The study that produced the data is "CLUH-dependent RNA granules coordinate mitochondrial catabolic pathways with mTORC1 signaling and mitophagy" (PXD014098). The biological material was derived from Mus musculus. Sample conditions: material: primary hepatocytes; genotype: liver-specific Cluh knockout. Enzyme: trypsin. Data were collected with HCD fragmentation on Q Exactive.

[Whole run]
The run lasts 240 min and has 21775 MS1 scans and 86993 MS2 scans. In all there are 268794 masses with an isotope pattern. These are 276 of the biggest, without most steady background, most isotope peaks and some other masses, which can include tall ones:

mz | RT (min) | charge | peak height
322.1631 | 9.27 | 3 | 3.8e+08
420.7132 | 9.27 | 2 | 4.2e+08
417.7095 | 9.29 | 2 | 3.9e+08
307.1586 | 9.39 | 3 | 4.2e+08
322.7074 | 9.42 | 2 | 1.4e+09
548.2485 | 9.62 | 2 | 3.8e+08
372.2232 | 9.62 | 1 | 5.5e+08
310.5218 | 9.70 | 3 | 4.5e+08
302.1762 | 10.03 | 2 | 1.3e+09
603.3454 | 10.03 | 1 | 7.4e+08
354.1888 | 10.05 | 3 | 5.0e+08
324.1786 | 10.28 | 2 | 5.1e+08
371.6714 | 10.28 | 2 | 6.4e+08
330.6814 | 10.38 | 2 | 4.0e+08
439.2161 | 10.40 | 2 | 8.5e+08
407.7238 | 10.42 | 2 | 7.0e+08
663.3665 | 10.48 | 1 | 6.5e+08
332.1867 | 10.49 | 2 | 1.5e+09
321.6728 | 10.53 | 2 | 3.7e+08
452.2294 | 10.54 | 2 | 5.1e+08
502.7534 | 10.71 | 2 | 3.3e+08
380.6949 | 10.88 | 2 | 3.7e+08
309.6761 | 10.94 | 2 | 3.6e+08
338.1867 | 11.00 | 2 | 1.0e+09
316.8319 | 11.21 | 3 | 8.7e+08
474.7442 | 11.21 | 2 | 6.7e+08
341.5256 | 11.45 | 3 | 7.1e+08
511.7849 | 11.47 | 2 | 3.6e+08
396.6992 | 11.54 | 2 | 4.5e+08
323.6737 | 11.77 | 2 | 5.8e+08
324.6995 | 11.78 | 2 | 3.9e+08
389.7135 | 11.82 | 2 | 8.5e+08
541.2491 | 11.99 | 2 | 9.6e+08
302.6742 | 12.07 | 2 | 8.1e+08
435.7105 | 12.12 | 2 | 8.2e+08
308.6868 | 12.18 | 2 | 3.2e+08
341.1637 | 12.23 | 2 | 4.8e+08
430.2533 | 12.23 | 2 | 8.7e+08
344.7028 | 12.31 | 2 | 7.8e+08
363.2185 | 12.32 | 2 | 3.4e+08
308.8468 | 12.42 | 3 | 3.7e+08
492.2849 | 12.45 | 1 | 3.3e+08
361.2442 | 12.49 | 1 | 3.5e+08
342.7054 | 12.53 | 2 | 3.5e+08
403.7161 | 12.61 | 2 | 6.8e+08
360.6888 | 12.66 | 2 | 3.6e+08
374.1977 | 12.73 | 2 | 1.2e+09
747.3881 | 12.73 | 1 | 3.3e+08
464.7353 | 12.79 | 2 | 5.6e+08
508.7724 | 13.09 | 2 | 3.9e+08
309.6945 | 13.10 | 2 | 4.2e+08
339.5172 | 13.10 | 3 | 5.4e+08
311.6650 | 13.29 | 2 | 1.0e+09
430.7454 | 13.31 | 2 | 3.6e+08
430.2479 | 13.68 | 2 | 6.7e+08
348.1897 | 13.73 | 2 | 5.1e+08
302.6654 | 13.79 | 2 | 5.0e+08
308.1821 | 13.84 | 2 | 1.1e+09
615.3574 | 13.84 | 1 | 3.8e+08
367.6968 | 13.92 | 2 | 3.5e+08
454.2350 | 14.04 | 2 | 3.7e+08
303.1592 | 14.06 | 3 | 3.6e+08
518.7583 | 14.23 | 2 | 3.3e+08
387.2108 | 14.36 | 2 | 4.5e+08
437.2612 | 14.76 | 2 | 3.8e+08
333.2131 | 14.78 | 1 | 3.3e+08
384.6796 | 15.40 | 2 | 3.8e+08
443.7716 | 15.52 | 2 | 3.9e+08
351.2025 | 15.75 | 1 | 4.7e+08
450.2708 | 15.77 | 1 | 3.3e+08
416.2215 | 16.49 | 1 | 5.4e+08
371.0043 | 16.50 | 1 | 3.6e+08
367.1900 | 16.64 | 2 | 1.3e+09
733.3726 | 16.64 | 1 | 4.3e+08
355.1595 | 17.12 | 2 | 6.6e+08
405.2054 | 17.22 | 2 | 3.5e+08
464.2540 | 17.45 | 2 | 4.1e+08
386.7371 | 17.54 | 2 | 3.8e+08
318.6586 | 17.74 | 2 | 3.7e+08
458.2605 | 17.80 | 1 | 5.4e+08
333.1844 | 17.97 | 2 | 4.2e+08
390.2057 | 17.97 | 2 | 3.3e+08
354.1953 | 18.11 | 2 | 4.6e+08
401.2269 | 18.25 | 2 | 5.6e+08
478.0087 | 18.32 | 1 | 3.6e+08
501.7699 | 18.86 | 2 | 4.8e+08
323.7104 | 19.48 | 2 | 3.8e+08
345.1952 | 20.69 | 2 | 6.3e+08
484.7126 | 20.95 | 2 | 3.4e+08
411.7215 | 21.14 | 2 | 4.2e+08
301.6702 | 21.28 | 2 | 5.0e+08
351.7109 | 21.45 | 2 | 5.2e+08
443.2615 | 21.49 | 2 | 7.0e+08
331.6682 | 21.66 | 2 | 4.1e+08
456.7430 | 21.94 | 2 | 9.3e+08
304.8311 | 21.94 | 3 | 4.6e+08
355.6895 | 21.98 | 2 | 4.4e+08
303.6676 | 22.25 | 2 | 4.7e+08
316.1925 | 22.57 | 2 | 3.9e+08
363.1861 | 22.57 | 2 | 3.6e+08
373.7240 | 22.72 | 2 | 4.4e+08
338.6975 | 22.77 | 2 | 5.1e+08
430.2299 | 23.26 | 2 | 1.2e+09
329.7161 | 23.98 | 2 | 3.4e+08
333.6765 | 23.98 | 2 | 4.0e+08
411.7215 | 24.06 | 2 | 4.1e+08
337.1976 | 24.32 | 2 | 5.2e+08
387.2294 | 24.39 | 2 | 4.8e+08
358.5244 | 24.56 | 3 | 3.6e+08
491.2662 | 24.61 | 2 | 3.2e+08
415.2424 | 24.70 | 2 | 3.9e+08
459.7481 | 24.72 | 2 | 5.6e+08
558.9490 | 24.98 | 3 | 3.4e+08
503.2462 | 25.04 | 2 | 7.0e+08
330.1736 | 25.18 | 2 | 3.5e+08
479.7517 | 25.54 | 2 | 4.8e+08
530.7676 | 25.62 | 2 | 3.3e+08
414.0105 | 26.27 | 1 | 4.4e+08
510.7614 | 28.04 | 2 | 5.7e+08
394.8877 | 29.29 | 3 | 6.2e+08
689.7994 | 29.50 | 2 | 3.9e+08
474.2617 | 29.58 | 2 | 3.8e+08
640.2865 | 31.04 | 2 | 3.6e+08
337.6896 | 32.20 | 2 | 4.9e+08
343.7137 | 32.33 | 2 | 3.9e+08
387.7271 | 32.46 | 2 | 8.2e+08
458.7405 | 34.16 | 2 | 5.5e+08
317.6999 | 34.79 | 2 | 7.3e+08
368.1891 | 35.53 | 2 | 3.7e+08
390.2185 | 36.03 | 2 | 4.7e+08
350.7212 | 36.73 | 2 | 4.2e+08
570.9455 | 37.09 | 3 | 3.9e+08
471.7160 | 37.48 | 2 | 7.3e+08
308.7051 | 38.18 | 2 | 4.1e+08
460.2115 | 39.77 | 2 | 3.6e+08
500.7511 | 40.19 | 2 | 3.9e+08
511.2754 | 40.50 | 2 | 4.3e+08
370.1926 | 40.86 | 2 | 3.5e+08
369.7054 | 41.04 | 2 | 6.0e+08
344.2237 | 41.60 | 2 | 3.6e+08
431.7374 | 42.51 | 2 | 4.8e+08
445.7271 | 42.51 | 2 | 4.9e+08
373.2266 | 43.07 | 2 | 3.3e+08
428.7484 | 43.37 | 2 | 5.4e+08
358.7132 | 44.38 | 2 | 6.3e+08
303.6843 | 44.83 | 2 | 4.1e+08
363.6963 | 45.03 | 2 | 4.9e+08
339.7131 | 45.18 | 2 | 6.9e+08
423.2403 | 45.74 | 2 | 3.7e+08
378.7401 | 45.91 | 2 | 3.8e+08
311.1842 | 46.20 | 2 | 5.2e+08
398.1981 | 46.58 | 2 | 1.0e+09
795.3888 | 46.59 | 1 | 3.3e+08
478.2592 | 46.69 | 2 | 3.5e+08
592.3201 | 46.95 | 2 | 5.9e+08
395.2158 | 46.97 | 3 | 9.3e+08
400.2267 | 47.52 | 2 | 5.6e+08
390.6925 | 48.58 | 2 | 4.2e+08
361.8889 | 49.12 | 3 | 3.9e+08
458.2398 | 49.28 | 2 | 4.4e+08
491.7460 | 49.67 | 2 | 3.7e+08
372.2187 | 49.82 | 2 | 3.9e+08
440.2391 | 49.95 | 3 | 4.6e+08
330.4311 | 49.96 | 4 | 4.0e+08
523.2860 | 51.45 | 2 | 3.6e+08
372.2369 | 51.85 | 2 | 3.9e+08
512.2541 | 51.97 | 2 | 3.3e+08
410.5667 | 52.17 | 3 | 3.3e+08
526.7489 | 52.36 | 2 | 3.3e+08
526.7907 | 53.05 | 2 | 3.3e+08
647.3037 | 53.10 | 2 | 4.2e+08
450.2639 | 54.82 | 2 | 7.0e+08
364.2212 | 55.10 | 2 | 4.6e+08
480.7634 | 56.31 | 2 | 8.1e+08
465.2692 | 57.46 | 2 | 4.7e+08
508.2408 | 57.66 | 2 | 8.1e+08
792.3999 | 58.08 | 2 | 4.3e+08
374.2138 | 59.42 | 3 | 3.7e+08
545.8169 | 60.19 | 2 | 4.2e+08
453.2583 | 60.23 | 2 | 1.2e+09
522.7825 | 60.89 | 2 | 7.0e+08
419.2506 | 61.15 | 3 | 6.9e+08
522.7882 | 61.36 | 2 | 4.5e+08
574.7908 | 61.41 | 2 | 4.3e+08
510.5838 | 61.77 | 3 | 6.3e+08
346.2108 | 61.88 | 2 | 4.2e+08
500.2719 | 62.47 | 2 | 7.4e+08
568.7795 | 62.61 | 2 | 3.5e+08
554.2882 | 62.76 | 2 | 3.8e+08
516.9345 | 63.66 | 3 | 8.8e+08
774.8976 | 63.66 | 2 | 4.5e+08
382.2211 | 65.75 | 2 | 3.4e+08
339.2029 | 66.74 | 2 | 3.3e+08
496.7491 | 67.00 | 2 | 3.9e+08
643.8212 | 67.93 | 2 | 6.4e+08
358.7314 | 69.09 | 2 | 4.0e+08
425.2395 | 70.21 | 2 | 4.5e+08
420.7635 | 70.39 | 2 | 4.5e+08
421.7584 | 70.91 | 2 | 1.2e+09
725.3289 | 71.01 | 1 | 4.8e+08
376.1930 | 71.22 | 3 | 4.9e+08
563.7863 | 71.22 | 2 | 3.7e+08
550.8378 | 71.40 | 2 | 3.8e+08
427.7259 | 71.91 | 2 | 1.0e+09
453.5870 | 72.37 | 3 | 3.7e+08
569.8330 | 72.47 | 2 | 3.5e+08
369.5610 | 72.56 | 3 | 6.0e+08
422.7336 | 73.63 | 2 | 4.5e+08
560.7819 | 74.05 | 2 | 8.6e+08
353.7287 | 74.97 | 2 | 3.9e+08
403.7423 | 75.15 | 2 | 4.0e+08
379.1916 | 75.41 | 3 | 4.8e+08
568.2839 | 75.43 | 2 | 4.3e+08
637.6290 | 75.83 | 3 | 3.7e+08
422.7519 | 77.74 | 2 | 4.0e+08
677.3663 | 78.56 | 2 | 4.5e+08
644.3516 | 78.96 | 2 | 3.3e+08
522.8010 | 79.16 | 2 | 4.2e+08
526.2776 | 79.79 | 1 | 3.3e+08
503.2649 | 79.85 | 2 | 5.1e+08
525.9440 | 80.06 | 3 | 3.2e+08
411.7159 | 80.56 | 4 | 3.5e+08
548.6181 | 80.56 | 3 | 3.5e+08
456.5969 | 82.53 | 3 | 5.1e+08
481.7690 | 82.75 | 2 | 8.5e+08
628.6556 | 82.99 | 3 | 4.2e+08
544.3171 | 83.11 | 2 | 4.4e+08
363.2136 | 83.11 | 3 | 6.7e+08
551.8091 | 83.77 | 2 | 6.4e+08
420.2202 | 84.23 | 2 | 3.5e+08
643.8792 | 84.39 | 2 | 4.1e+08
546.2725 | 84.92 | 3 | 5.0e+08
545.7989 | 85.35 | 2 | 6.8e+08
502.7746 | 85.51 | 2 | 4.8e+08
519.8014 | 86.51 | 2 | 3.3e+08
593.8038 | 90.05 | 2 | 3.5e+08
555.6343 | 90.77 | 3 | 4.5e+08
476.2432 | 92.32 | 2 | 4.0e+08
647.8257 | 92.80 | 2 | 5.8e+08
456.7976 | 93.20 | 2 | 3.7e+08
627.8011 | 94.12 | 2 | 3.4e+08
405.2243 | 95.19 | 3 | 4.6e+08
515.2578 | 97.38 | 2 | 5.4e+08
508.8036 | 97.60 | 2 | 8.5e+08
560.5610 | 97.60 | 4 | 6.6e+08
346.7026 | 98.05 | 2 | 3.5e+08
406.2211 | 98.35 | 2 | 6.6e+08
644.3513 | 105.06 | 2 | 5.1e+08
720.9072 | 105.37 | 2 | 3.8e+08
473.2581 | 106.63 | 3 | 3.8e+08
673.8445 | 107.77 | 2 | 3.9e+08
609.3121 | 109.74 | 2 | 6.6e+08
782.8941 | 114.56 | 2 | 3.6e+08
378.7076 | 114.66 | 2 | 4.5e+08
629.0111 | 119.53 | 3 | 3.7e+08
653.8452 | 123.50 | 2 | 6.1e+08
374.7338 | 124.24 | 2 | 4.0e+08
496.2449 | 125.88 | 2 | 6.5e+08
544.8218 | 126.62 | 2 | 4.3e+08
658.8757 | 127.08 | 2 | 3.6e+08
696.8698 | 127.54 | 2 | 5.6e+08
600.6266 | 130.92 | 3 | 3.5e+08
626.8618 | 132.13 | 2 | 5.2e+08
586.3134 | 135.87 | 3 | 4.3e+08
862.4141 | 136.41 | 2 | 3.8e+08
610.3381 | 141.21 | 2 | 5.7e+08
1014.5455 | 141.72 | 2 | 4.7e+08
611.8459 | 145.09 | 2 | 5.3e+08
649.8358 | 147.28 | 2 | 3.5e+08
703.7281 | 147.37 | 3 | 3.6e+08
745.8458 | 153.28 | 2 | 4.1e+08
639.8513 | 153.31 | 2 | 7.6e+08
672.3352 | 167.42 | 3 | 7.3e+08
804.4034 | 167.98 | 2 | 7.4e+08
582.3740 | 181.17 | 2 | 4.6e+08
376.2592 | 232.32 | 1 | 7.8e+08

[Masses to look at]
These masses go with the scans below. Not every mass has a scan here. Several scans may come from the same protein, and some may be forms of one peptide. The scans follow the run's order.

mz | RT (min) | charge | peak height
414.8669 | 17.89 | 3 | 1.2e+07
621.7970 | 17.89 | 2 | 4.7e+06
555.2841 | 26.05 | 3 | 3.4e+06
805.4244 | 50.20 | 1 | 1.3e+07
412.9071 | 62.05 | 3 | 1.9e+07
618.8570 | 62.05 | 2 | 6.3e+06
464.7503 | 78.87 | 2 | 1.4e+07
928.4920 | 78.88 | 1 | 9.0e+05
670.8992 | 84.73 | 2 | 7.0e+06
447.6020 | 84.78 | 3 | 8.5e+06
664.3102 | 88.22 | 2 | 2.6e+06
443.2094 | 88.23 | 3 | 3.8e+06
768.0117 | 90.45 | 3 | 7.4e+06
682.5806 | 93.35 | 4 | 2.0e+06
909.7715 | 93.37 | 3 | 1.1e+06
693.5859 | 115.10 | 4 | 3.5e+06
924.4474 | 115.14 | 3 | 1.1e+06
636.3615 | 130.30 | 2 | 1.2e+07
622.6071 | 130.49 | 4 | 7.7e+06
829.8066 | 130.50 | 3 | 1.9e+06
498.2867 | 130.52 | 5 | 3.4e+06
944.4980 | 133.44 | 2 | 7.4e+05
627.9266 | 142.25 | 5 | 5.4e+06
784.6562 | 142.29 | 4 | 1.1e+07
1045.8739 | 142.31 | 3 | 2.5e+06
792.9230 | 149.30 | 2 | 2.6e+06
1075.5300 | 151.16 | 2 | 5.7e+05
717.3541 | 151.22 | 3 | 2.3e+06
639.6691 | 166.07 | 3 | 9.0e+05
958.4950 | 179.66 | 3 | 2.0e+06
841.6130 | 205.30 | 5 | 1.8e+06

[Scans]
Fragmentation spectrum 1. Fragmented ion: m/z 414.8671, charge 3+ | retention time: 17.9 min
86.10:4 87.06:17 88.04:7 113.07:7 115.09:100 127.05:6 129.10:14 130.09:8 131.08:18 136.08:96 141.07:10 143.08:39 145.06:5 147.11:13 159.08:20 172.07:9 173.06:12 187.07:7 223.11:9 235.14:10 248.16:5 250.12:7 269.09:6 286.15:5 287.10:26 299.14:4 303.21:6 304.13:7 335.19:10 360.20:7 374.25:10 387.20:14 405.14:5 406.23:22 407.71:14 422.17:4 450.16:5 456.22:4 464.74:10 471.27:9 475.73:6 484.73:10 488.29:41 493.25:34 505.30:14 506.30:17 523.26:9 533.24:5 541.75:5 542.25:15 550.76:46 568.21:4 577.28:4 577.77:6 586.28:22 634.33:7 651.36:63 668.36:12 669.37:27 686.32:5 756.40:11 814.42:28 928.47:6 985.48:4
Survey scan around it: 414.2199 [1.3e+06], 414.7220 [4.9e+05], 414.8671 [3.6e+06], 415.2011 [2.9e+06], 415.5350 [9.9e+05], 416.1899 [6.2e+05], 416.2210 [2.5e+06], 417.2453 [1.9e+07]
Peak assignments: a2 115.09, imm Y 136.08, y5 651.36, y9^2+ 550.76, y4 488.29, b2 143.08, y8^2+ 493.25, y6 814.42, internal DGN 287.10, y10^2+ 586.28, internal AD-CO 159.08, imm N 87.06, y9-NH3^2+ 542.25, y6^2+ 407.71, y1-H2O 129.10, y1 147.11, internal DG 173.06, y3 374.25, y8-NH3^2+ 484.73, y7^2+ 464.74, y4-NH3 471.27, internal GN 172.07, y1-NH3 130.09, internal AD 187.07, y5-NH3 634.33, imm D 88.04, y10-NH3^2+ 577.77, y7 928.47, y2 303.21, internal DG-CO 145.06, y9-H2O^2+ 541.75, internal DGNY 450.16, y8 985.48, y7-NH3^2+ 456.22, y10-H2O^2+ 577.28
Top hit: AADGNYYNARK
Match confidence: 0.99
Source protein: D-glutamate cyclase, mitochondrial (Dglucy, Q8BH86)

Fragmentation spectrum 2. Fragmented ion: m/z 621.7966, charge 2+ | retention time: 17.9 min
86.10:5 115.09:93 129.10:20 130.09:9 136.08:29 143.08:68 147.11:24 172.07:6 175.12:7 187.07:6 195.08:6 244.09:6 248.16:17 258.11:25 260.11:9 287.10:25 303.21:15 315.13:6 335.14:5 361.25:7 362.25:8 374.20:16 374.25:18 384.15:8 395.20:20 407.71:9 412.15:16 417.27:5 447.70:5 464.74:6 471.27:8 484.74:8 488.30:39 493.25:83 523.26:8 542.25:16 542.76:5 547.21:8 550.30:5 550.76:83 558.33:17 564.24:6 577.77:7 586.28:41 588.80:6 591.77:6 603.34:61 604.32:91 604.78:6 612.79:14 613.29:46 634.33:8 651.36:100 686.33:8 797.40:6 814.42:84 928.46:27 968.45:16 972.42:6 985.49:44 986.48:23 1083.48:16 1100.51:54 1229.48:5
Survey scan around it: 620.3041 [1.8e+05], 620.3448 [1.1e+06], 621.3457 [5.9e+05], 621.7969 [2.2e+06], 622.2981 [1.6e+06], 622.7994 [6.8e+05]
Same neutral mass as scan 1, in a different charge state and at about the same time. The peaks in common include that scan's y6, y6^2+, y7, y7^2+, y8, y8^2+, y9^2+ and y10^2+.
Peak assignments: y5 651.36, a2 115.09, y6 814.42, y8^2+ 493.25, y9^2+ 550.76, b2 143.08, y9 1100.51, precursor-NH3^2+ 613.29, y8 985.49, y10^2+ 586.28, y4 488.30, imm Y 136.08, y7 928.46, internal DGN 287.10, b3 258.11, y1 147.11, y1-H2O 129.10, y3 374.25, b5-NH3 412.15, y9-NH3 1083.48, y9-NH3^2+ 542.25, y2 303.21, precursor-H2O^2+ 612.79, y1-NH3 130.09, y6^2+ 407.71, y8-NH3^2+ 484.74, y4-NH3 471.27, y5-NH3 634.33, y10-NH3^2+ 577.77, y7^2+ 464.74, internal AD 187.07, b4 315.13, y6-NH3 797.40, internal ADG 244.09, internal GN 172.07, internal GNY 335.14
Top hit: AADGNYYNARK
Match confidence: 0.99
Source protein: D-glutamate cyclase, mitochondrial (Dglucy, Q8BH86)

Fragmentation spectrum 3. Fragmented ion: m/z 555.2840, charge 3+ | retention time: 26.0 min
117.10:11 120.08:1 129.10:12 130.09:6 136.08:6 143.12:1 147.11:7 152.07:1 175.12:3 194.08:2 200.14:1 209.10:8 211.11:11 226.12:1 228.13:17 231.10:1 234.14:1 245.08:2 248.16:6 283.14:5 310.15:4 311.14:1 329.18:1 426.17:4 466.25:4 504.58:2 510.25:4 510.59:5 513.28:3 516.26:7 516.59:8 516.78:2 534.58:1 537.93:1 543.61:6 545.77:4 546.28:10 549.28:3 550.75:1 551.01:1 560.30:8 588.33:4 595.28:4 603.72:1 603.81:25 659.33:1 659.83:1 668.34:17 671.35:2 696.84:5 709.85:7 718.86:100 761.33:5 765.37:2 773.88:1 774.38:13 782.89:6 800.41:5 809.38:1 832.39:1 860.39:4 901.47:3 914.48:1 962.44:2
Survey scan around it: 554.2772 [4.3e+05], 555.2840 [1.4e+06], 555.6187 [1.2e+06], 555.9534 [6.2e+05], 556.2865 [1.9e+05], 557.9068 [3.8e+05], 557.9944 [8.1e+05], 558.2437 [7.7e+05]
Peak assignments: y14^2+ 718.86, y12^2+ 603.81, b2 228.13, y13^2+ 668.34, y15-NH3^2+ 774.38, b2-NH3 211.11, y11^2+ 560.30, y14-H2O^2+ 709.85, y15^2+ 782.89, y9^2+ 466.25, precursor-H2O^3+ 549.28, y1 175.12, y6-NH3 671.35, y10^2+ 516.78, a2 200.14, b3 329.18, y9-NH3 914.48, y13-NH3^2+ 659.83, y13-H2O^2+ 659.33, y15-H2O^2+ 773.88, internal TE 231.10
Top hit: VQTESSTGSVGSNRVR
Match confidence: 0.99
Source protein: Protein pelota homolog (Pelo, Q80X73)

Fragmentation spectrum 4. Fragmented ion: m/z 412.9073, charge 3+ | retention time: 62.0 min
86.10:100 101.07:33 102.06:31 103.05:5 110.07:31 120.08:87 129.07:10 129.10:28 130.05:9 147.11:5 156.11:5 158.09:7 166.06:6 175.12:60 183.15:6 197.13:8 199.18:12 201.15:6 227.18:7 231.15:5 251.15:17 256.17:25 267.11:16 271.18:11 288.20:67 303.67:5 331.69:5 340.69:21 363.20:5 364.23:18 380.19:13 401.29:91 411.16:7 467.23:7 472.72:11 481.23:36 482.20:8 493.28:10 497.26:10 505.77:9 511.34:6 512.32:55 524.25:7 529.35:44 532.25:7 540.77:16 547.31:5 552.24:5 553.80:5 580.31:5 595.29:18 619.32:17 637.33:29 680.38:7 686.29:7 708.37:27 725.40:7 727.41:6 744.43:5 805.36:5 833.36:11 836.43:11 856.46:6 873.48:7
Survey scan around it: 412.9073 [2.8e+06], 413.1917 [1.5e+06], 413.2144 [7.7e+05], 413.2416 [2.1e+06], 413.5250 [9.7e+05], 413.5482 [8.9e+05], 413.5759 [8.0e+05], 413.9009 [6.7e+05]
Peak assignments: imm L/I 86.10, y3 401.29, y2 288.20, y1 175.12, y4-NH3 512.32, y4 529.35, imm Q 101.07, imm H 110.07, imm E 102.06, b6 637.33, b7 708.37, b3 364.23, b6-H2O 619.32, internal IH 251.15, internal HE 267.11, internal IHE 380.19, a2 199.18, y2-NH3 271.18, b8 836.43, internal GA 129.07, y9-NH3^2+ 497.26, b4 493.28, y9^2+ 505.77, internal HESG 411.16, y8 873.48, a7 680.38, y1-NH3 158.09, b2 227.18, y3^2+ 201.15, y8-NH3 856.46, y7-NH3 727.41, y4-H2O 511.34, b5 580.31, y7 744.43, y10-NH3^2+ 553.80
Top hit: IIHESGAQILR
Match confidence: 0.99
Source protein: Aspartate dehydrogenase domain-containing protein (Aspdh, Q9DCQ2)

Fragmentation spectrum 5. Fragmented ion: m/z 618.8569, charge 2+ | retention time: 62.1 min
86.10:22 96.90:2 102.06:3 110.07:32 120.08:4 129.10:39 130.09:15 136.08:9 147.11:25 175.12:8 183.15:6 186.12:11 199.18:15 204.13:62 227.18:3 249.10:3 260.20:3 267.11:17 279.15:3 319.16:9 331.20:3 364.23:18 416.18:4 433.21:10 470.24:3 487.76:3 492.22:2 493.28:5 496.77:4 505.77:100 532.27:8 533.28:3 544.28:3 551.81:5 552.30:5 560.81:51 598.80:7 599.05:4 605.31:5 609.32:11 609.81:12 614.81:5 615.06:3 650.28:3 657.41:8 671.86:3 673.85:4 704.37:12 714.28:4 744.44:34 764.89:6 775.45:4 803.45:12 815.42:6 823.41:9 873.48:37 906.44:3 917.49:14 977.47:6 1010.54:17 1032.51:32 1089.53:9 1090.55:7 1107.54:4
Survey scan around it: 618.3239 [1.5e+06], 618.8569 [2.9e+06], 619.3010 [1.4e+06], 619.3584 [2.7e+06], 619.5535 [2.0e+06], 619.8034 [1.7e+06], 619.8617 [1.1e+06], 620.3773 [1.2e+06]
The same neutral mass as scan 4, in a different charge state and at about the same time. Shared peaks include scan 4's b2, b3, b4, y1, y7, y8 and y9^2+.
Peak assignments: y9^2+ 505.77, y8 873.48, y7 744.44, imm H 110.07, imm L/I 86.10, b3 364.23, y9 1010.54, a2 199.18, y6 657.41, y1 175.12, b4 493.28, y9-H2O^2+ 496.77, b2 227.18, imm E 102.06
Top hit: IIHESGAQILR
Match confidence: 0.99
Source protein: Aspartate dehydrogenase domain-containing protein (Aspdh, Q9DCQ2)
Further peaks fit a co-eluting peptide: DGYRLVVNDGK (2+, m/z 618.32): y1 147.11, y2 204.13, y3 319.16, y4 433.21, b4 492.22, y5 532.27, b5 605.31, b6 704.37, b7 803.45, b8 917.49, b9 1032.51, b10 1089.53

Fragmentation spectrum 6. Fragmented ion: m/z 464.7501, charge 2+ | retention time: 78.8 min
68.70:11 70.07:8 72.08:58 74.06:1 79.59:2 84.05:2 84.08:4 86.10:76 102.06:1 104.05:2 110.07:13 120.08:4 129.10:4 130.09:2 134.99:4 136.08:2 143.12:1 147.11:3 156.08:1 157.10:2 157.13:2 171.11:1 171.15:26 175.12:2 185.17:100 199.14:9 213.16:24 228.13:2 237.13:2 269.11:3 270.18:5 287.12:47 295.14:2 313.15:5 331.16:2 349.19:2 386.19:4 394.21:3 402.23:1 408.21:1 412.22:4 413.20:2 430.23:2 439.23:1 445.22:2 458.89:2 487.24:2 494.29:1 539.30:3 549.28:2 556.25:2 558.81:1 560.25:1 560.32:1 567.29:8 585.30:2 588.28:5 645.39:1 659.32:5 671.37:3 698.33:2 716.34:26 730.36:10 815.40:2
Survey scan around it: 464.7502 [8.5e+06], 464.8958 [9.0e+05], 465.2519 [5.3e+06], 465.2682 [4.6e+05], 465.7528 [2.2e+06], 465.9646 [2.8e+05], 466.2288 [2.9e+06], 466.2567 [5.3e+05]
Peak assignments: a2 185.17, imm L/I 86.10, imm V 72.08, y2 287.12, y7 716.34, b2 213.16, imm H 110.07, b3 270.18, y6 659.32, y5 588.28, internal VG-CO 129.10, y3 386.19, y2-H2O 269.11, y4 487.24, y7-H2O 698.33, internal VG 157.10, imm M 104.05, y8 815.40, internal VH 237.13, internal GATT 331.16, internal VGA 228.13, imm T 74.06, internal TTVH 439.23, y8^2+ 408.21
Top hit: LVGATTVHM
Match confidence: 0.99
Source protein: D-glutamate cyclase, mitochondrial (Dglucy, Q8BH86)

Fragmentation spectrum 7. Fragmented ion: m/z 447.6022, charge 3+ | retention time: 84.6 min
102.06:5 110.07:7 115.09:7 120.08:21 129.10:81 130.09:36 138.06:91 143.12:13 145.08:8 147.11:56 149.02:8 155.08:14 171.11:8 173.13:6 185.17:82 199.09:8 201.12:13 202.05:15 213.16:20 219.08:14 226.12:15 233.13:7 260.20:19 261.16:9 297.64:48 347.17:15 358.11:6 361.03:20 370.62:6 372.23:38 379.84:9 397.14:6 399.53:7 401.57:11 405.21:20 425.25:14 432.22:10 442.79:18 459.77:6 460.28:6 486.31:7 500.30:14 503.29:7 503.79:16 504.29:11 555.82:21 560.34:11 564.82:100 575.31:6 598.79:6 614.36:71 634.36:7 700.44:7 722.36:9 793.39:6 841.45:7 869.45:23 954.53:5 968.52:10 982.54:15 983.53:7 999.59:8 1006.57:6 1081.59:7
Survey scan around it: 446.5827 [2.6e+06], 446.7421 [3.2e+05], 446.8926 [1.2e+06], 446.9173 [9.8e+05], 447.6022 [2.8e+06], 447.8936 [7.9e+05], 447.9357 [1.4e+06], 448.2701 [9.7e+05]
Peak assignments: y10^2+ 564.82, a2 185.17, y1-H2O 129.10, y11^2+ 614.36, y1 147.11, y1-NH3 130.09, y10-H2O^2+ 555.82, b2 213.16, y2 260.20, y8^2+ 442.79, b9 982.54, y9^2+ 500.30, y6 700.44, imm E 102.06
Top hit: IVEDAIRQGVLK
Match confidence: 0.99
Source protein: D-glutamate cyclase, mitochondrial (Dglucy, Q8BH86)

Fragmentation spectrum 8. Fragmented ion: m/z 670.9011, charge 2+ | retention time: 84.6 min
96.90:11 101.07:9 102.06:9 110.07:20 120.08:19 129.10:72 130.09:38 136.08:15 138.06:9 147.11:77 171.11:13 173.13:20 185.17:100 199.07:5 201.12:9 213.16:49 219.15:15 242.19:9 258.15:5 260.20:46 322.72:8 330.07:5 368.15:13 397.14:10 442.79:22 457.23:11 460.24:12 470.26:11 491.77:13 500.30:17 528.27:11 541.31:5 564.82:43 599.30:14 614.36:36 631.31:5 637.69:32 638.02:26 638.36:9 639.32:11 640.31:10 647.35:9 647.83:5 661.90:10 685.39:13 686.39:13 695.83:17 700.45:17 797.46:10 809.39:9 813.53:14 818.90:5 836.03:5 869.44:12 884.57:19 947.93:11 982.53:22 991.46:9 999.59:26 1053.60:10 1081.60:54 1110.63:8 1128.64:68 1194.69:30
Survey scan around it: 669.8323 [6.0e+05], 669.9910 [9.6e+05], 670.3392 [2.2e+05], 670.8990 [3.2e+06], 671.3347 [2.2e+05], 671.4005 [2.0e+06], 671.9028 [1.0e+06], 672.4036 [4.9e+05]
The same neutral mass as scan 7, at another charge and at about the same time. Shared peaks include that scan's b9, y1, y2, y6, y8^2+, y9^2+, y10^2+ and y11^2+.
Peak assignments: a2 185.17, y1 147.11, y1-H2O 129.10, y10 1128.64, b10 1081.60, b2 213.16, y2 260.20, y10^2+ 564.82, y1-NH3 130.09, y11^2+ 614.36, b11 1194.69, y9 999.59, b9 982.53, y8^2+ 442.79, y8 884.57, y6 700.45, y9^2+ 500.30, y7 813.53, b9^2+ 491.77, b4 457.23, b5 528.27, b7 797.46, precursor-H2O^2+ 661.90, y2-H2O 242.19, imm E 102.06, imm Q 101.07, y10-H2O 1110.63, b10^2+ 541.31
Top hit: IVEDAIRQGVLK
Match confidence: 0.99
Source protein: D-glutamate cyclase, mitochondrial (Dglucy, Q8BH86)

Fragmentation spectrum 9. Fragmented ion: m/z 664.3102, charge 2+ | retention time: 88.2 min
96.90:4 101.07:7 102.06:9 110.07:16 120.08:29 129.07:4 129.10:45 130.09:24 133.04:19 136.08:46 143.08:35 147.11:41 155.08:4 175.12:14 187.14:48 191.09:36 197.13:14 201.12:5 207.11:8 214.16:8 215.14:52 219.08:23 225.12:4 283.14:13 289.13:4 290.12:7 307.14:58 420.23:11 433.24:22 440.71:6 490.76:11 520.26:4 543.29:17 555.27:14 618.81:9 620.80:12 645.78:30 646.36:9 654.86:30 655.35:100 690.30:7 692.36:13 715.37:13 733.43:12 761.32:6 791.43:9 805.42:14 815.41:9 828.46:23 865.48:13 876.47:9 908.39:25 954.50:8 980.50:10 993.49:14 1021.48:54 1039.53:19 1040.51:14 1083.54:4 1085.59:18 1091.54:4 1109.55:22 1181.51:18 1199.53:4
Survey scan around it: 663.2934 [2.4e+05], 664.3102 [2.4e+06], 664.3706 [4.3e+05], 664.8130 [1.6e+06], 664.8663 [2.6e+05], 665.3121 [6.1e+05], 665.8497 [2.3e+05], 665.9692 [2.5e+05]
Peak assignments: y2 307.14, b9 1021.48, y1-H2O 129.10, y1 147.11, a2 191.09, imm F 120.08, b8 908.39, y1-NH3 130.09, b2 219.08, y9 1109.55, y7^2+ 433.24, imm C(cam) 133.04, b10 1181.51, a9 993.49, y9^2+ 555.27, y7 865.48, y10^2+ 620.80, y3 420.23, y8^2+ 490.76, y8 980.50, imm E 102.06, b6 690.30, y2-NH3 290.12, b7 761.32, y2-H2O 289.13, y9-H2O 1091.54
Top hit: SMEDARAFLC[Carbamidomethyl]K
Match confidence: 0.99
Source protein: D-glutamate cyclase, mitochondrial (Dglucy, Q8BH86)

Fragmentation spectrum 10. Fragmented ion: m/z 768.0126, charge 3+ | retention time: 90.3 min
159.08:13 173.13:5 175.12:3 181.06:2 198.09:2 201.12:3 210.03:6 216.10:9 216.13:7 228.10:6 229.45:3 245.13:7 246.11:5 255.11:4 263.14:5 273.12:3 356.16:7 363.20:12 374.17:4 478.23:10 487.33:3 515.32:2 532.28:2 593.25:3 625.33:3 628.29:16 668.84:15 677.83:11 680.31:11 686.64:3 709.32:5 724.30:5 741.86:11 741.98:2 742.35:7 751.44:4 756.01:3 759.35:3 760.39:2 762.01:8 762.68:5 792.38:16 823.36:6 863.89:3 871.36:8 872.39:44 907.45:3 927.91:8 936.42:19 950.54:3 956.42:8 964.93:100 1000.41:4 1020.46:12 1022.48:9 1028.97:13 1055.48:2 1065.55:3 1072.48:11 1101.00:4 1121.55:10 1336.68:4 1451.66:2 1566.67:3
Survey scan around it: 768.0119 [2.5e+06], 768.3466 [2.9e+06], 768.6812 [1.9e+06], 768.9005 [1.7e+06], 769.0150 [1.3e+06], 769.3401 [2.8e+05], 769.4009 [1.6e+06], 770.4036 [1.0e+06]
Peak assignments: y16^2+ 964.93, y14^2+ 872.39, y15^2+ 936.42, y13^2+ 792.38, y10^2+ 628.29, b2 159.08, y17^2+ 1028.97, y17-NH3^2+ 1020.46, y3 363.20, y12^2+ 741.86, y18^2+ 1072.48, y11^2+ 677.83, y4 478.23, internal SQ 216.10, y7 871.36, precursor-H2O^3+ 762.01, y16-NH3^2+ 956.42, y15-NH3^2+ 927.91, b4-H2O 356.16, y2-NH3 245.13, b3-H2O 228.10, b3 246.11, y6 724.30, y8 1000.41, b4 374.17, y19^2+ 1101.00, internal GSQ-H2O 255.11, y1 175.12, internal GSQ 273.12, y14-NH3^2+ 863.89, y5 593.25, internal SQ-H2O 198.09
Top hit: TGSQGQC[Carbamidomethyl]TQVRVEFMDDTSR
Match confidence: 0.99
Source protein: Small ribosomal subunit protein eS28 (Rps28, P62858)

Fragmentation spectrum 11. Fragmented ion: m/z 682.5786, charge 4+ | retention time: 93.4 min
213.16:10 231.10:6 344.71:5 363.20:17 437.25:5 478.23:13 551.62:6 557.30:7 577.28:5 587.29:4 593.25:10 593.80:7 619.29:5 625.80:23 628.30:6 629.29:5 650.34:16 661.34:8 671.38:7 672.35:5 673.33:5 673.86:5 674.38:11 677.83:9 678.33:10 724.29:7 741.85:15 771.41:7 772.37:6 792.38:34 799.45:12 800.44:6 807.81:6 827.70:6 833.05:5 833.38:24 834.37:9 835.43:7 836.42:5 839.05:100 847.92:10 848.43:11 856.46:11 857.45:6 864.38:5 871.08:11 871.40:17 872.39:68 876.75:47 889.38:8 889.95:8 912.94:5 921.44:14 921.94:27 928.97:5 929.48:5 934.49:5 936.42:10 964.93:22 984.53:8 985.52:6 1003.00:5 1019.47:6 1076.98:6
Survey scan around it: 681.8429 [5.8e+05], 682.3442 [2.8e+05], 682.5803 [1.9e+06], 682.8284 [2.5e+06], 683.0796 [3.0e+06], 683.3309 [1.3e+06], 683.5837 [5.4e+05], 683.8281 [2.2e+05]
Compared with scan 10, the neutral mass is about 425.27 Da heavier. Shared peaks include scan 10's y6, y10^2+, y11^2+, y12^2+, y13^2+, y14^2+, y15^2+ and y16^2+. Shifted by that mass: that scan's b3 to 671.38 (b7 here), b4 to 799.45 (b8 here).
Peak assignments: y22^3+ 839.05, y14^2+ 872.39, y23^3+ 876.75, y13^2+ 792.38, y16^2+ 964.93, y3 363.20, y12^2+ 741.85, y4 478.23, b8 799.45, b9 856.46, b2 213.16, y15^2+ 936.42, precursor-NH3^4+ 678.33, y5 593.25, y11^2+ 677.83, b10 984.53, y6 724.29, b7 671.38, y10^2+ 628.30, b17^2+ 928.97, y10-H2O^2+ 619.29
Top hit: VLGRTGSQGQC[Carbamidomethyl]TQVRVEFMDDTSR
Match confidence: 0.99
Source protein: Small ribosomal subunit protein eS28 (Rps28, P62858)

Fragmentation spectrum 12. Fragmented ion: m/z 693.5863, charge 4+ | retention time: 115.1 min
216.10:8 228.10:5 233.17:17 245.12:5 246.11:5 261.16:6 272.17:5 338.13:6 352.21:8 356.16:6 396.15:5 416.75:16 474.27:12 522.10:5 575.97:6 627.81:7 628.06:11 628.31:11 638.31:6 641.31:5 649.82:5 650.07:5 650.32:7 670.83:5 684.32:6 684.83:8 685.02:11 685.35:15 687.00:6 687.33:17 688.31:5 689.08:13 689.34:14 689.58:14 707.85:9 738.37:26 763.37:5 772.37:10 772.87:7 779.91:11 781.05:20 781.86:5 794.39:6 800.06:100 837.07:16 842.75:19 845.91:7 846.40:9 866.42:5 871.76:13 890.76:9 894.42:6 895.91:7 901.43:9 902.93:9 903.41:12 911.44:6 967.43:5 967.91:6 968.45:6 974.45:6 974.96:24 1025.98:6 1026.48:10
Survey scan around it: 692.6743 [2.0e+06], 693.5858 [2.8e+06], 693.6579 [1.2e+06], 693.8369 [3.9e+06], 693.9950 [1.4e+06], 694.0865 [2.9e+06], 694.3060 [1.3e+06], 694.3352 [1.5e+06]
Peak assignments: y20^3+ 800.06, y18^3+ 738.37, y19^3+ 781.05, y21^3+ 842.75, y7^2+ 416.75, precursor-NH3^4+ 689.34, precursor-NH3^4+ isotope 689.58, y22^3+ 871.76, precursor-H2O^4+ 689.08, y8^2+ 474.27, y17^3+ 685.02, y23^3+ 890.76, internal SQ 216.10, b4-H2O 356.16, b3 246.11, b3-H2O 228.10, y11^2+ 670.83
Top hit: TGSQGQC[Carbamidomethyl]TQVRVEFMDDTSRSIIR
Match confidence: 0.90
Source protein: Small ribosomal subunit protein eS28 (Rps28, P62858)

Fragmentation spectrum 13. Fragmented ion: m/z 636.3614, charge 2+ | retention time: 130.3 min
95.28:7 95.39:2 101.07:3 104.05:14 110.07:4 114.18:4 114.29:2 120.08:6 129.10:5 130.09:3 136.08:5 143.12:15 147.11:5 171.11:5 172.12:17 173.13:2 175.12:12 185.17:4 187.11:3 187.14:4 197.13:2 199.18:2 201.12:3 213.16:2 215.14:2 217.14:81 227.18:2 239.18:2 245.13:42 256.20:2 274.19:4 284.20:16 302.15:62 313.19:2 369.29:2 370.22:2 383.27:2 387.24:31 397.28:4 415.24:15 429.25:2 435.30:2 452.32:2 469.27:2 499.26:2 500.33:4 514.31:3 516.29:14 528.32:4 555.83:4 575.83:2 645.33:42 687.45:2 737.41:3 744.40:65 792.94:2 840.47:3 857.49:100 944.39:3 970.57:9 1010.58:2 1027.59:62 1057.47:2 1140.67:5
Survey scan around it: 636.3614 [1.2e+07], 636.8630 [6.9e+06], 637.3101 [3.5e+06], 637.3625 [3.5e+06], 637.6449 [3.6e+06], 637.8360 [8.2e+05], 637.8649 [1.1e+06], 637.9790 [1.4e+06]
Peak assignments: y7 857.49, a2 217.14, y6 744.40, y9 1027.59, b3 302.15, y5 645.33, b2 245.13, a4 387.24, internal LGI 284.20, b4 415.24, internal LG-CO 143.12, imm M 104.05, y4 516.29, y1 175.12, y8 970.57, y10 1140.67, internal LG 171.11, internal LGIL 397.28, y2 274.19, a5 500.33, b5 528.32, internal LV-CO 185.17, y7-NH3 840.47, imm Q 101.07, internal IL-CO 199.18, internal IL 227.18, internal GILV 383.27, internal LV 213.16, y4-NH3 499.26, y7^2+ 429.25
Top hit: MLGILVENQVR
Match confidence: 0.99
Source protein: D-glutamate cyclase, mitochondrial (Dglucy, Q8BH86)

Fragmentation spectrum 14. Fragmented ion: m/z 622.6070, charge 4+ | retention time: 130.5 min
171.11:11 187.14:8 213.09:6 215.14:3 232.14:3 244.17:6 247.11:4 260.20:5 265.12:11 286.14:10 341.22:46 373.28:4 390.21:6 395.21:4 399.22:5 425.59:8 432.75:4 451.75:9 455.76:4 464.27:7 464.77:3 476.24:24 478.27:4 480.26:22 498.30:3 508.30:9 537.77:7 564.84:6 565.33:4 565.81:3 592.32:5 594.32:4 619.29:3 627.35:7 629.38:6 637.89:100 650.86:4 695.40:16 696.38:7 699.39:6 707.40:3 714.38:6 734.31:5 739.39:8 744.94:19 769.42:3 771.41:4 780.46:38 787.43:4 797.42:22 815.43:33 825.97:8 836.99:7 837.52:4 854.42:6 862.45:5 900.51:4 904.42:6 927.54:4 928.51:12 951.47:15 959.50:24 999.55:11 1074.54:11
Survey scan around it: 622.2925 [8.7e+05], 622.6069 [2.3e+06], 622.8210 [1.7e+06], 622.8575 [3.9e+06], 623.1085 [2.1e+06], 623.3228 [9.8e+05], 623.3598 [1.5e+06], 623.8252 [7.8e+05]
Peak assignments: y12^2+ 637.89, y15^2+ 780.46, b7 815.43, b7-H2O 797.42, y14^2+ 744.94, y13^2+ 695.40, b8 928.51, b9 999.55, y3^2+ 187.14, y12^3+ 425.59, b5 627.35, y16^2+ 836.99, internal DP 213.09, y12-NH3^2+ 629.38, b6 714.38, y2 260.20, b7-H2O^2+ 399.22, a7 787.43, b8-H2O^2+ 455.76, y3 373.28, internal TI 215.14, b4 498.30
Top hit: VRELESTIAVDPGNRGIGHLLLK
Match confidence: 0.90
Source protein: D-glutamate cyclase, mitochondrial (Dglucy, Q8BH86)
Further peaks fit a co-eluting peptide: GLDPYNMLPPK (2+, m/z 622.82): b2 171.11, y2 244.17, b3 286.14, y3 341.22, y6 699.39, y7 862.45, b8 904.42, y8 959.50, y9 1074.54

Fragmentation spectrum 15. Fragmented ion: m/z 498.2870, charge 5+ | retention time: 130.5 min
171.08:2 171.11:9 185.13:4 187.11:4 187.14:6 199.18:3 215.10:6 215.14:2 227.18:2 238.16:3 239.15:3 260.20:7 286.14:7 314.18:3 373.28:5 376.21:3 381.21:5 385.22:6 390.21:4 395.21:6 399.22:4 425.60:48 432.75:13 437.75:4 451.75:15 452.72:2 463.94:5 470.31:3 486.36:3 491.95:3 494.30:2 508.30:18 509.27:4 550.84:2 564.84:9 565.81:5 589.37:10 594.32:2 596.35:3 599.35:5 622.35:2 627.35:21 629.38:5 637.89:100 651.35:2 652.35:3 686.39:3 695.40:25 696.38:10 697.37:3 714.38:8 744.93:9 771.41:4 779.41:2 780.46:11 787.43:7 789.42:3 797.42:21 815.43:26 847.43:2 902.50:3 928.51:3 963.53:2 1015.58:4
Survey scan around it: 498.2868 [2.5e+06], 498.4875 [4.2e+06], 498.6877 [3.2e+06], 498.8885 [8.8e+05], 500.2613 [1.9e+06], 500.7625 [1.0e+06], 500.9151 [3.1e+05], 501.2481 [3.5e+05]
Same neutral mass as scan 14, at another charge and at about the same time. Shared peaks include that scan's y2, y3, y3^2+, y12^2+, y12^3+, y13^2+, y14^2+ and y15^2+.
Peak assignments: y12^2+ 637.89, y12^3+ 425.60, b7 815.43, y13^2+ 695.40, b5 627.35, b7-H2O 797.42, y15^2+ 780.46, b6-H2O 696.38, y11^2+ 589.37, internal AV 171.11, y14^2+ 744.93, b6 714.38, y2 260.20, internal AVD 286.14, a7 787.43, y3^2+ 187.14, b3 385.22, internal VD 215.10, y13^3+ 463.94, y12-NH3^2+ 629.38, y3 373.28, a5 599.35, internal VD-CO 187.11, internal IA 185.13, b7-H2O^2+ 399.22, b8 928.51, y13-H2O^2+ 686.39, internal LL-CO 199.18, b2-NH3 239.15, b5^2+ 314.18, y4 486.36, internal LL 227.18, internal TI 215.14
Top hit: VRELESTIAVDPGNRGIGHLLLK
Match confidence: 0.99
Source protein: D-glutamate cyclase, mitochondrial (Dglucy, Q8BH86)

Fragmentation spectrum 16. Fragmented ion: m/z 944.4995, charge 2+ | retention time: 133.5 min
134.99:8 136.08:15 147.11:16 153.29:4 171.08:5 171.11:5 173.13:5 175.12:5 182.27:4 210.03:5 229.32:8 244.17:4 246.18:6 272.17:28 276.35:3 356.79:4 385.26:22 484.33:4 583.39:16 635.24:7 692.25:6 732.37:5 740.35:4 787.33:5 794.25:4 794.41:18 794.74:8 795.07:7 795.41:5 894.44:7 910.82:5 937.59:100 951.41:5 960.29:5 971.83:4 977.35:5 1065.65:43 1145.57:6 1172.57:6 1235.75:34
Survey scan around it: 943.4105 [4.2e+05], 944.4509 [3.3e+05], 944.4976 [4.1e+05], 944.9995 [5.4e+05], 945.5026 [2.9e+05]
Peak assignments: y9 937.59, y10 1065.65, y12 1235.75, y2 272.17, y3 385.26, y5 583.39, b6-H2O 635.24, b2-H2O 171.08, b9 951.41, y1 175.12, internal GL 171.11, y4 484.33
Top hit: TSSM[Oxidation]TEGLQPASVVVLPR
Match confidence: 0.90
Source protein: D-glutamate cyclase, mitochondrial (Dglucy, Q8BH86)

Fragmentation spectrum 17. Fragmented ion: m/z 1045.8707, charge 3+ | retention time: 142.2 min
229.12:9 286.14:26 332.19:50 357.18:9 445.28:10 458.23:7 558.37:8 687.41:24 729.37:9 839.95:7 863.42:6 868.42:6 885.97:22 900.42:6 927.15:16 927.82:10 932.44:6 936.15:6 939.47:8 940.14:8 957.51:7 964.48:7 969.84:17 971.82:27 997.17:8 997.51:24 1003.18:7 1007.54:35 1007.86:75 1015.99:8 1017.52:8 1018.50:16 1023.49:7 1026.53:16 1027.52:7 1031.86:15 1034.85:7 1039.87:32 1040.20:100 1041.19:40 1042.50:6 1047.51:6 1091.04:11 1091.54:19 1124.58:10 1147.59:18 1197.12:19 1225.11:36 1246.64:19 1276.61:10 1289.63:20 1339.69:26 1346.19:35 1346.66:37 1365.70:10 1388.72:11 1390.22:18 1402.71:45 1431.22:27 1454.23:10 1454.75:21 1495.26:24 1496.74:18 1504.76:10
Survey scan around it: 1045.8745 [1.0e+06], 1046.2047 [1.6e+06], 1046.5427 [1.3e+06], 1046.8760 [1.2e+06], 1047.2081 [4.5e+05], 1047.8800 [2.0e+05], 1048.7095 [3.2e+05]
Peak assignments: precursor-NH3^3+ 1040.20, y3 332.19, b25^2+ 1402.71, b22^2+ 1225.11, b24^2+ 1346.19, precursor-H2O^3+ 1039.87, b26^2+ 1431.22, y23^2+ 1339.69, b3 286.14, b27^2+ 1495.26, y6 687.41, y15^2+ 885.97, b23^2+ 1289.63, y19^2+ isotope 1091.54, y21^2+ 1197.12, y22^2+ 1246.64, y24^2+ 1390.22, y20^2+ 1147.59, y26^3+ 969.84, y9 1018.50, y19^2+ 1091.04, b13 1365.70, y4 445.28, b14-NH3 1504.76, y26^2+ 1454.23, b4 357.18, b2 229.12, y5 558.37, b17^2+ 957.51, b5 458.23
Top hit: DLGATWVVLGHSERRHVFGESDELIGQK
Match confidence: 0.99
Source protein: Triosephosphate isomerase (Tpi1, P17751)

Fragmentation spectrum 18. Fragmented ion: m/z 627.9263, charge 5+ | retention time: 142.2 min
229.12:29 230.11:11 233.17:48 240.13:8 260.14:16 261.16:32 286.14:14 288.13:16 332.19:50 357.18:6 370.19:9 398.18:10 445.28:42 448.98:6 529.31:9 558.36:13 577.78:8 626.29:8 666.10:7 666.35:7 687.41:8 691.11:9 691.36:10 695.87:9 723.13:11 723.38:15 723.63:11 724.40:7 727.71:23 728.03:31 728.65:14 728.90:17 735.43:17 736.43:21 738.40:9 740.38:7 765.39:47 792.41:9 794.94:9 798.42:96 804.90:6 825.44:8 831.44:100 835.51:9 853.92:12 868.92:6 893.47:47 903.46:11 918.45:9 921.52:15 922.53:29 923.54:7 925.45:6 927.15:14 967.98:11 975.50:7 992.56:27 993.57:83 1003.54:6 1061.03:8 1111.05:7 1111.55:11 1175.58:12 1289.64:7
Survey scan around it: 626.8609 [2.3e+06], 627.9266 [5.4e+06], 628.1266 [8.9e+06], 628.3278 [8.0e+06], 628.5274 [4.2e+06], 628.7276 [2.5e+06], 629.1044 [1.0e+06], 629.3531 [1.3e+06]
Same neutral mass as scan 17, at another charge and at about the same time. Recurring here: that scan's b2, b3, b4, b23^2+, y3, y4, y5 and y6.
Peak assignments: y22^3+ 831.44, y21^3+ 798.42, y3 332.19, y23^3+ 893.47, y20^3+ 765.39, y4 445.28, b2 229.12, y19^3+ 727.71, internal TW 288.13, internal TW-CO 260.14, y24^3+ 927.15, b3 286.14, y5 558.36, internal GAT 230.11, b6-H2O 626.29, y6 687.41, b23^2+ 1289.64, b4 357.18
Top hit: DLGATWVVLGHSERRHVFGESDELIGQK
Match confidence: 0.90
Source protein: Triosephosphate isomerase (Tpi1, P17751)

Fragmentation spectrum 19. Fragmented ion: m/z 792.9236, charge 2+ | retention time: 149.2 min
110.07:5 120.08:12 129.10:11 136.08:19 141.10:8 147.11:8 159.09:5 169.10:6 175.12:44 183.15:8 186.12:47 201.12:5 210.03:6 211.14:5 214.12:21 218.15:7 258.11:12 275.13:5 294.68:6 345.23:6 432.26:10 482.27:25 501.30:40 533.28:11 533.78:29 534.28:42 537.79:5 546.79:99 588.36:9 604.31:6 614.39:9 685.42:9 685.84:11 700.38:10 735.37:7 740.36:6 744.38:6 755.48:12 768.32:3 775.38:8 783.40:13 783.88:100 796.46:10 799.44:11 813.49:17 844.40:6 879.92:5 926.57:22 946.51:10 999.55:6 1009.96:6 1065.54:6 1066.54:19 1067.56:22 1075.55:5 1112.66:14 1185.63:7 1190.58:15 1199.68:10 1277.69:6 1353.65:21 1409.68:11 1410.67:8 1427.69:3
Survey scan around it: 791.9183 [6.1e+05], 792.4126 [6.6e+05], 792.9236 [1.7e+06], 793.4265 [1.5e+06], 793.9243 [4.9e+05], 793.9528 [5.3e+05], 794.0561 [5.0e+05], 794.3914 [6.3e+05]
Peak assignments: y5 501.30, y9 926.57, b10-H2O 1066.54, y8 813.49, y10 1112.66, b3 258.11, y1-H2O 129.10, y8-NH3 796.46, y11 1199.68, y7 685.42, y6 614.39, y1 147.11, y2 218.15, imm W 159.09, y2-NH3 201.12
Top hit: AGEQSWIQALPSVAK
Match confidence: 0.99
Source protein: D-glutamate cyclase, mitochondrial (Dglucy, Q8BH86)

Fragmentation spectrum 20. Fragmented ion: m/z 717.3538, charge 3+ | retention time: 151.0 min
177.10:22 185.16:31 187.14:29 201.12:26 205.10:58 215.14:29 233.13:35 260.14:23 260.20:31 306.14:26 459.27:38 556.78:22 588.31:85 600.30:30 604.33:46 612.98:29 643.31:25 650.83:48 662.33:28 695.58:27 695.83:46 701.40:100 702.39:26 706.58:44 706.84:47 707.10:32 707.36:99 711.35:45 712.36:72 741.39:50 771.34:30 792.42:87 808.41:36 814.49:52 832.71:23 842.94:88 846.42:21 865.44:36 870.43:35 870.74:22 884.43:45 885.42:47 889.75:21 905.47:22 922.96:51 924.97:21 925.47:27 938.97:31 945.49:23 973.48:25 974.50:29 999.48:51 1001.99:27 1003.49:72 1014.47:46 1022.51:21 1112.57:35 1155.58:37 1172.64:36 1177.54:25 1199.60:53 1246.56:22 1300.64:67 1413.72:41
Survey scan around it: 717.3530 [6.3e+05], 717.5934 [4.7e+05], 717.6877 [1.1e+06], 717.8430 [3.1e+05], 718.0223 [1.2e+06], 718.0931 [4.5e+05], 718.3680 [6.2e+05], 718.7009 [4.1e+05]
Peak assignments: y12^2+ 707.36, y15^2+ 842.94, y14^2+ 792.42, y11 1300.64, b2 205.10, y10 1199.60, y16^2+ 922.96, y8 999.48, y6 741.39, y11^2+ 650.83, y5 604.33, precursor-H2O^3+ 711.35, y12 1413.72, y9 1112.57, y7 870.43, y2 260.20, y10^2+ 600.30, internal LT 215.14, internal LT-CO 187.14, y18^2+ 1001.99, b3 306.14, internal SL 201.12, y17^2+ 973.48, y9^2+ 556.78, a2 177.10
Top hit: FGTC[Carbamidomethyl]TGILTSLEEHSEQLK
Match confidence: 0.99
Source protein: D-glutamate cyclase, mitochondrial (Dglucy, Q8BH86)

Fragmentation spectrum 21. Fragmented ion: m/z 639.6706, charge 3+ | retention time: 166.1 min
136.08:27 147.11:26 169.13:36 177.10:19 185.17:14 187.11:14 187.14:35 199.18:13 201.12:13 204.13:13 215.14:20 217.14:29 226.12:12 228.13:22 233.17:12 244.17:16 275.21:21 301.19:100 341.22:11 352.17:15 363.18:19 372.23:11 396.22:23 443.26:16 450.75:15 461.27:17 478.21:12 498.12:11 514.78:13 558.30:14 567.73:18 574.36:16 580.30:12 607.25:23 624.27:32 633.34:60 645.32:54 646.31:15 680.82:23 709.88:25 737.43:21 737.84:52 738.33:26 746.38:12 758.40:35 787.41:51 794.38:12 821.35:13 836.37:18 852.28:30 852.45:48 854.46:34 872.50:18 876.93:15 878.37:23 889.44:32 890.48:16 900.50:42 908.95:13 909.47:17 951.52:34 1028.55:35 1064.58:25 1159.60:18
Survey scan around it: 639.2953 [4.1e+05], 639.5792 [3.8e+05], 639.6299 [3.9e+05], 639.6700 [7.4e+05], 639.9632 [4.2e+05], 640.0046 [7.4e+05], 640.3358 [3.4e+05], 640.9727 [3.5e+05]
Peak assignments: y3 301.19, b5 633.34, y7 645.32, b7 787.41, b8 900.50, b9 1028.55, y8 758.40, y9 889.44, y1 147.11, internal PGLQ 396.22, a8 872.50, b10 1159.60, y5 443.26, b8^2+ 450.75, y2-NH3 187.11, y2 204.13, b9^2+ 514.78, b10^2+ 580.30, internal APG 226.12, y4 372.23
Top hit: DTRFIPGLQMLSDAAPGK
Match confidence: 0.99
Source protein: Dimethyladenosine transferase 1, mitochondrial (Tfb1m, Q8JZM0)

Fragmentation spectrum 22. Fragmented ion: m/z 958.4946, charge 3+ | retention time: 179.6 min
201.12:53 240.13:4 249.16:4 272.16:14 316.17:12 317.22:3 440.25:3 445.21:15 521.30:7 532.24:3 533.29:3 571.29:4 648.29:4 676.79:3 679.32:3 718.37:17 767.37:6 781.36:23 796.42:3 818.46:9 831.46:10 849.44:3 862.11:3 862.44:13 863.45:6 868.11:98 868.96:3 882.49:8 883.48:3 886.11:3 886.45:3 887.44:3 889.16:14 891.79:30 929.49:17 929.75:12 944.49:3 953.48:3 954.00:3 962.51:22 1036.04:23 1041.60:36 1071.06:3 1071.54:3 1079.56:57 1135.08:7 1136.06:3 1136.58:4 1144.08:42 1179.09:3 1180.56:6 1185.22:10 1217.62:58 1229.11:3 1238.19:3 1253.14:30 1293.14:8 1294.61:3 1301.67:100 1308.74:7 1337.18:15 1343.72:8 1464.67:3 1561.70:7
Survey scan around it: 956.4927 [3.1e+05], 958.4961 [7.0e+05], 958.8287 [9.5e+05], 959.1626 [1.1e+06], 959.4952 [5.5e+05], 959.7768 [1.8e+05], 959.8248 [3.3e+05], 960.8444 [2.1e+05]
Peak assignments: y24^2+ 1301.67, y24^3+ 868.11, y22^2+ 1217.62, y20^2+ 1079.56, b2 201.12, y21^2+ 1144.08, y10 1041.60, y23^2+ 1253.14, y25^3+ 891.79, y19^2+ 1036.04, y18^2+ 962.51, y7 718.37, y25^2+ 1337.18, internal PAFE 445.21, b3 272.16, internal PAF 316.17, y8 831.46, y16^2+ 818.46, y17^2+ 882.49, y24-NH3^2+ 1293.14, y10^2+ 521.30, y13 1308.74, y21-H2O^2+ 1135.08, internal APA 240.13, b5 440.25, y20-NH3^2+ 1071.06, y5 533.29, y3 317.22, y18-NH3^2+ 954.00
Top hit: SLAPAFESFC[Carbamidomethyl]QGNRGPLPLLGQSEAVK
Match confidence: 0.99
Source protein: D-glutamate cyclase, mitochondrial (Dglucy, Q8BH86)

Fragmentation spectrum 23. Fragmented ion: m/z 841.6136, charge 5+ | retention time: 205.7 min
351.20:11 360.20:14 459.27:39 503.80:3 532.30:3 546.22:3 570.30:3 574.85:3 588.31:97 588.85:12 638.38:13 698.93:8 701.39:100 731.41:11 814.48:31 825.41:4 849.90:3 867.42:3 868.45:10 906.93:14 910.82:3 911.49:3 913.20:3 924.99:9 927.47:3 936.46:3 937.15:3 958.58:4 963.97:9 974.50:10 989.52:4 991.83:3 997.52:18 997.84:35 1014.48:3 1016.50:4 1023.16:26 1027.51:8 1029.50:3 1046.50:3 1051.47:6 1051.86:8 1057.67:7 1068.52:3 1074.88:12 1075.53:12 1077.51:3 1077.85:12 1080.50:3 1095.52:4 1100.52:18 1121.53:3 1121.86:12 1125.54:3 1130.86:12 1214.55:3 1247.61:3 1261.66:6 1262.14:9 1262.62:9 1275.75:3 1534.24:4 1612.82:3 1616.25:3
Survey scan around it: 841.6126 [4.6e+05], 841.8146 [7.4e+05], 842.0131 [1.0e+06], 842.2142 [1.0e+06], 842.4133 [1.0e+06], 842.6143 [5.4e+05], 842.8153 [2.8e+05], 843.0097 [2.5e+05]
Peak assignments: -
Top hit: unassigned

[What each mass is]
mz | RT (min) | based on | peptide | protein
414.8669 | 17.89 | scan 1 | AADGNYYNARK | Dglucy
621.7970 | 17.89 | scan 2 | AADGNYYNARK | Dglucy
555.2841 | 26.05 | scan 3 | VQTESSTGSVGSNRVR | Pelo
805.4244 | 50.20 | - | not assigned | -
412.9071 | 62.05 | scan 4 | IIHESGAQILR | Aspdh
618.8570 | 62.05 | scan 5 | IIHESGAQILR | Aspdh
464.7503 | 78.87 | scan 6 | LVGATTVHM | Dglucy
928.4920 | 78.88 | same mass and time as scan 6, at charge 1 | LVGATTVHM | Dglucy
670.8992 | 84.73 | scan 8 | IVEDAIRQGVLK | Dglucy
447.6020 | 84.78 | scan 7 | IVEDAIRQGVLK | Dglucy
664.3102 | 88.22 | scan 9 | SMEDARAFLC[Carbamidomethyl]K | Dglucy
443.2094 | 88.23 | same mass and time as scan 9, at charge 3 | SMEDARAFLC[Carbamidomethyl]K | Dglucy
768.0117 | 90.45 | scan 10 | TGSQGQC[Carbamidomethyl]TQVRVEFMDDTSR | Rps28
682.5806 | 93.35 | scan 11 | VLGRTGSQGQC[Carbamidomethyl]TQVRVEFMDDTSR | Rps28
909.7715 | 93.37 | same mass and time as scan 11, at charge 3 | VLGRTGSQGQC[Carbamidomethyl]TQVRVEFMDDTSR | Rps28
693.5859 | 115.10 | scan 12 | TGSQGQC[Carbamidomethyl]TQVRVEFMDDTSRSIIR | Rps28
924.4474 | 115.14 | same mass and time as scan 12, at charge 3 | TGSQGQC[Carbamidomethyl]TQVRVEFMDDTSRSIIR | Rps28
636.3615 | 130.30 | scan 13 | MLGILVENQVR | Dglucy
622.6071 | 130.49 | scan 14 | VRELESTIAVDPGNRGIGHLLLK | Dglucy
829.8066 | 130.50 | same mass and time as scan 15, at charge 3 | VRELESTIAVDPGNRGIGHLLLK | Dglucy
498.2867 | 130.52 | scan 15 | VRELESTIAVDPGNRGIGHLLLK | Dglucy
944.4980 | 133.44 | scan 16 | TSSM[Oxidation]TEGLQPASVVVLPR | Dglucy
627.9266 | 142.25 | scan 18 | DLGATWVVLGHSERRHVFGESDELIGQK | Tpi1
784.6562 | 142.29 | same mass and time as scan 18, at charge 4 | DLGATWVVLGHSERRHVFGESDELIGQK | Tpi1
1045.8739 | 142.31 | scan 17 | DLGATWVVLGHSERRHVFGESDELIGQK | Tpi1
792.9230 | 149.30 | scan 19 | AGEQSWIQALPSVAK | Dglucy
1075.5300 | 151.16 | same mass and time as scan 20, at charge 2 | FGTC[Carbamidomethyl]TGILTSLEEHSEQLK | Dglucy
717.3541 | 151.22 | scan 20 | FGTC[Carbamidomethyl]TGILTSLEEHSEQLK | Dglucy
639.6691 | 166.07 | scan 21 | DTRFIPGLQMLSDAAPGK | Tfb1m
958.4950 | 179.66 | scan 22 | SLAPAFESFC[Carbamidomethyl]QGNRGPLPLLGQSEAVK | Dglucy
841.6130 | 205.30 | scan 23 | not assigned | -

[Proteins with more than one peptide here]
- Scans 1, 2, 6, 7, 8, 9, 13, 14, 15, 16, 19, 20 and 22: 10 peptides of D-glutamate cyclase, mitochondrial (Dglucy, Q8BH86). These scans cover residues 27-71, 94-112, 296-318, 387-398, 410-420, 441-451, 554-568, 572-582 and 609-617 of its 617 residues.
- Scans 10, 11 and 12: 3 peptides of Small ribosomal subunit protein eS28 (Rps28, P62858). These scans cover residues 17-44 of its 69 residues.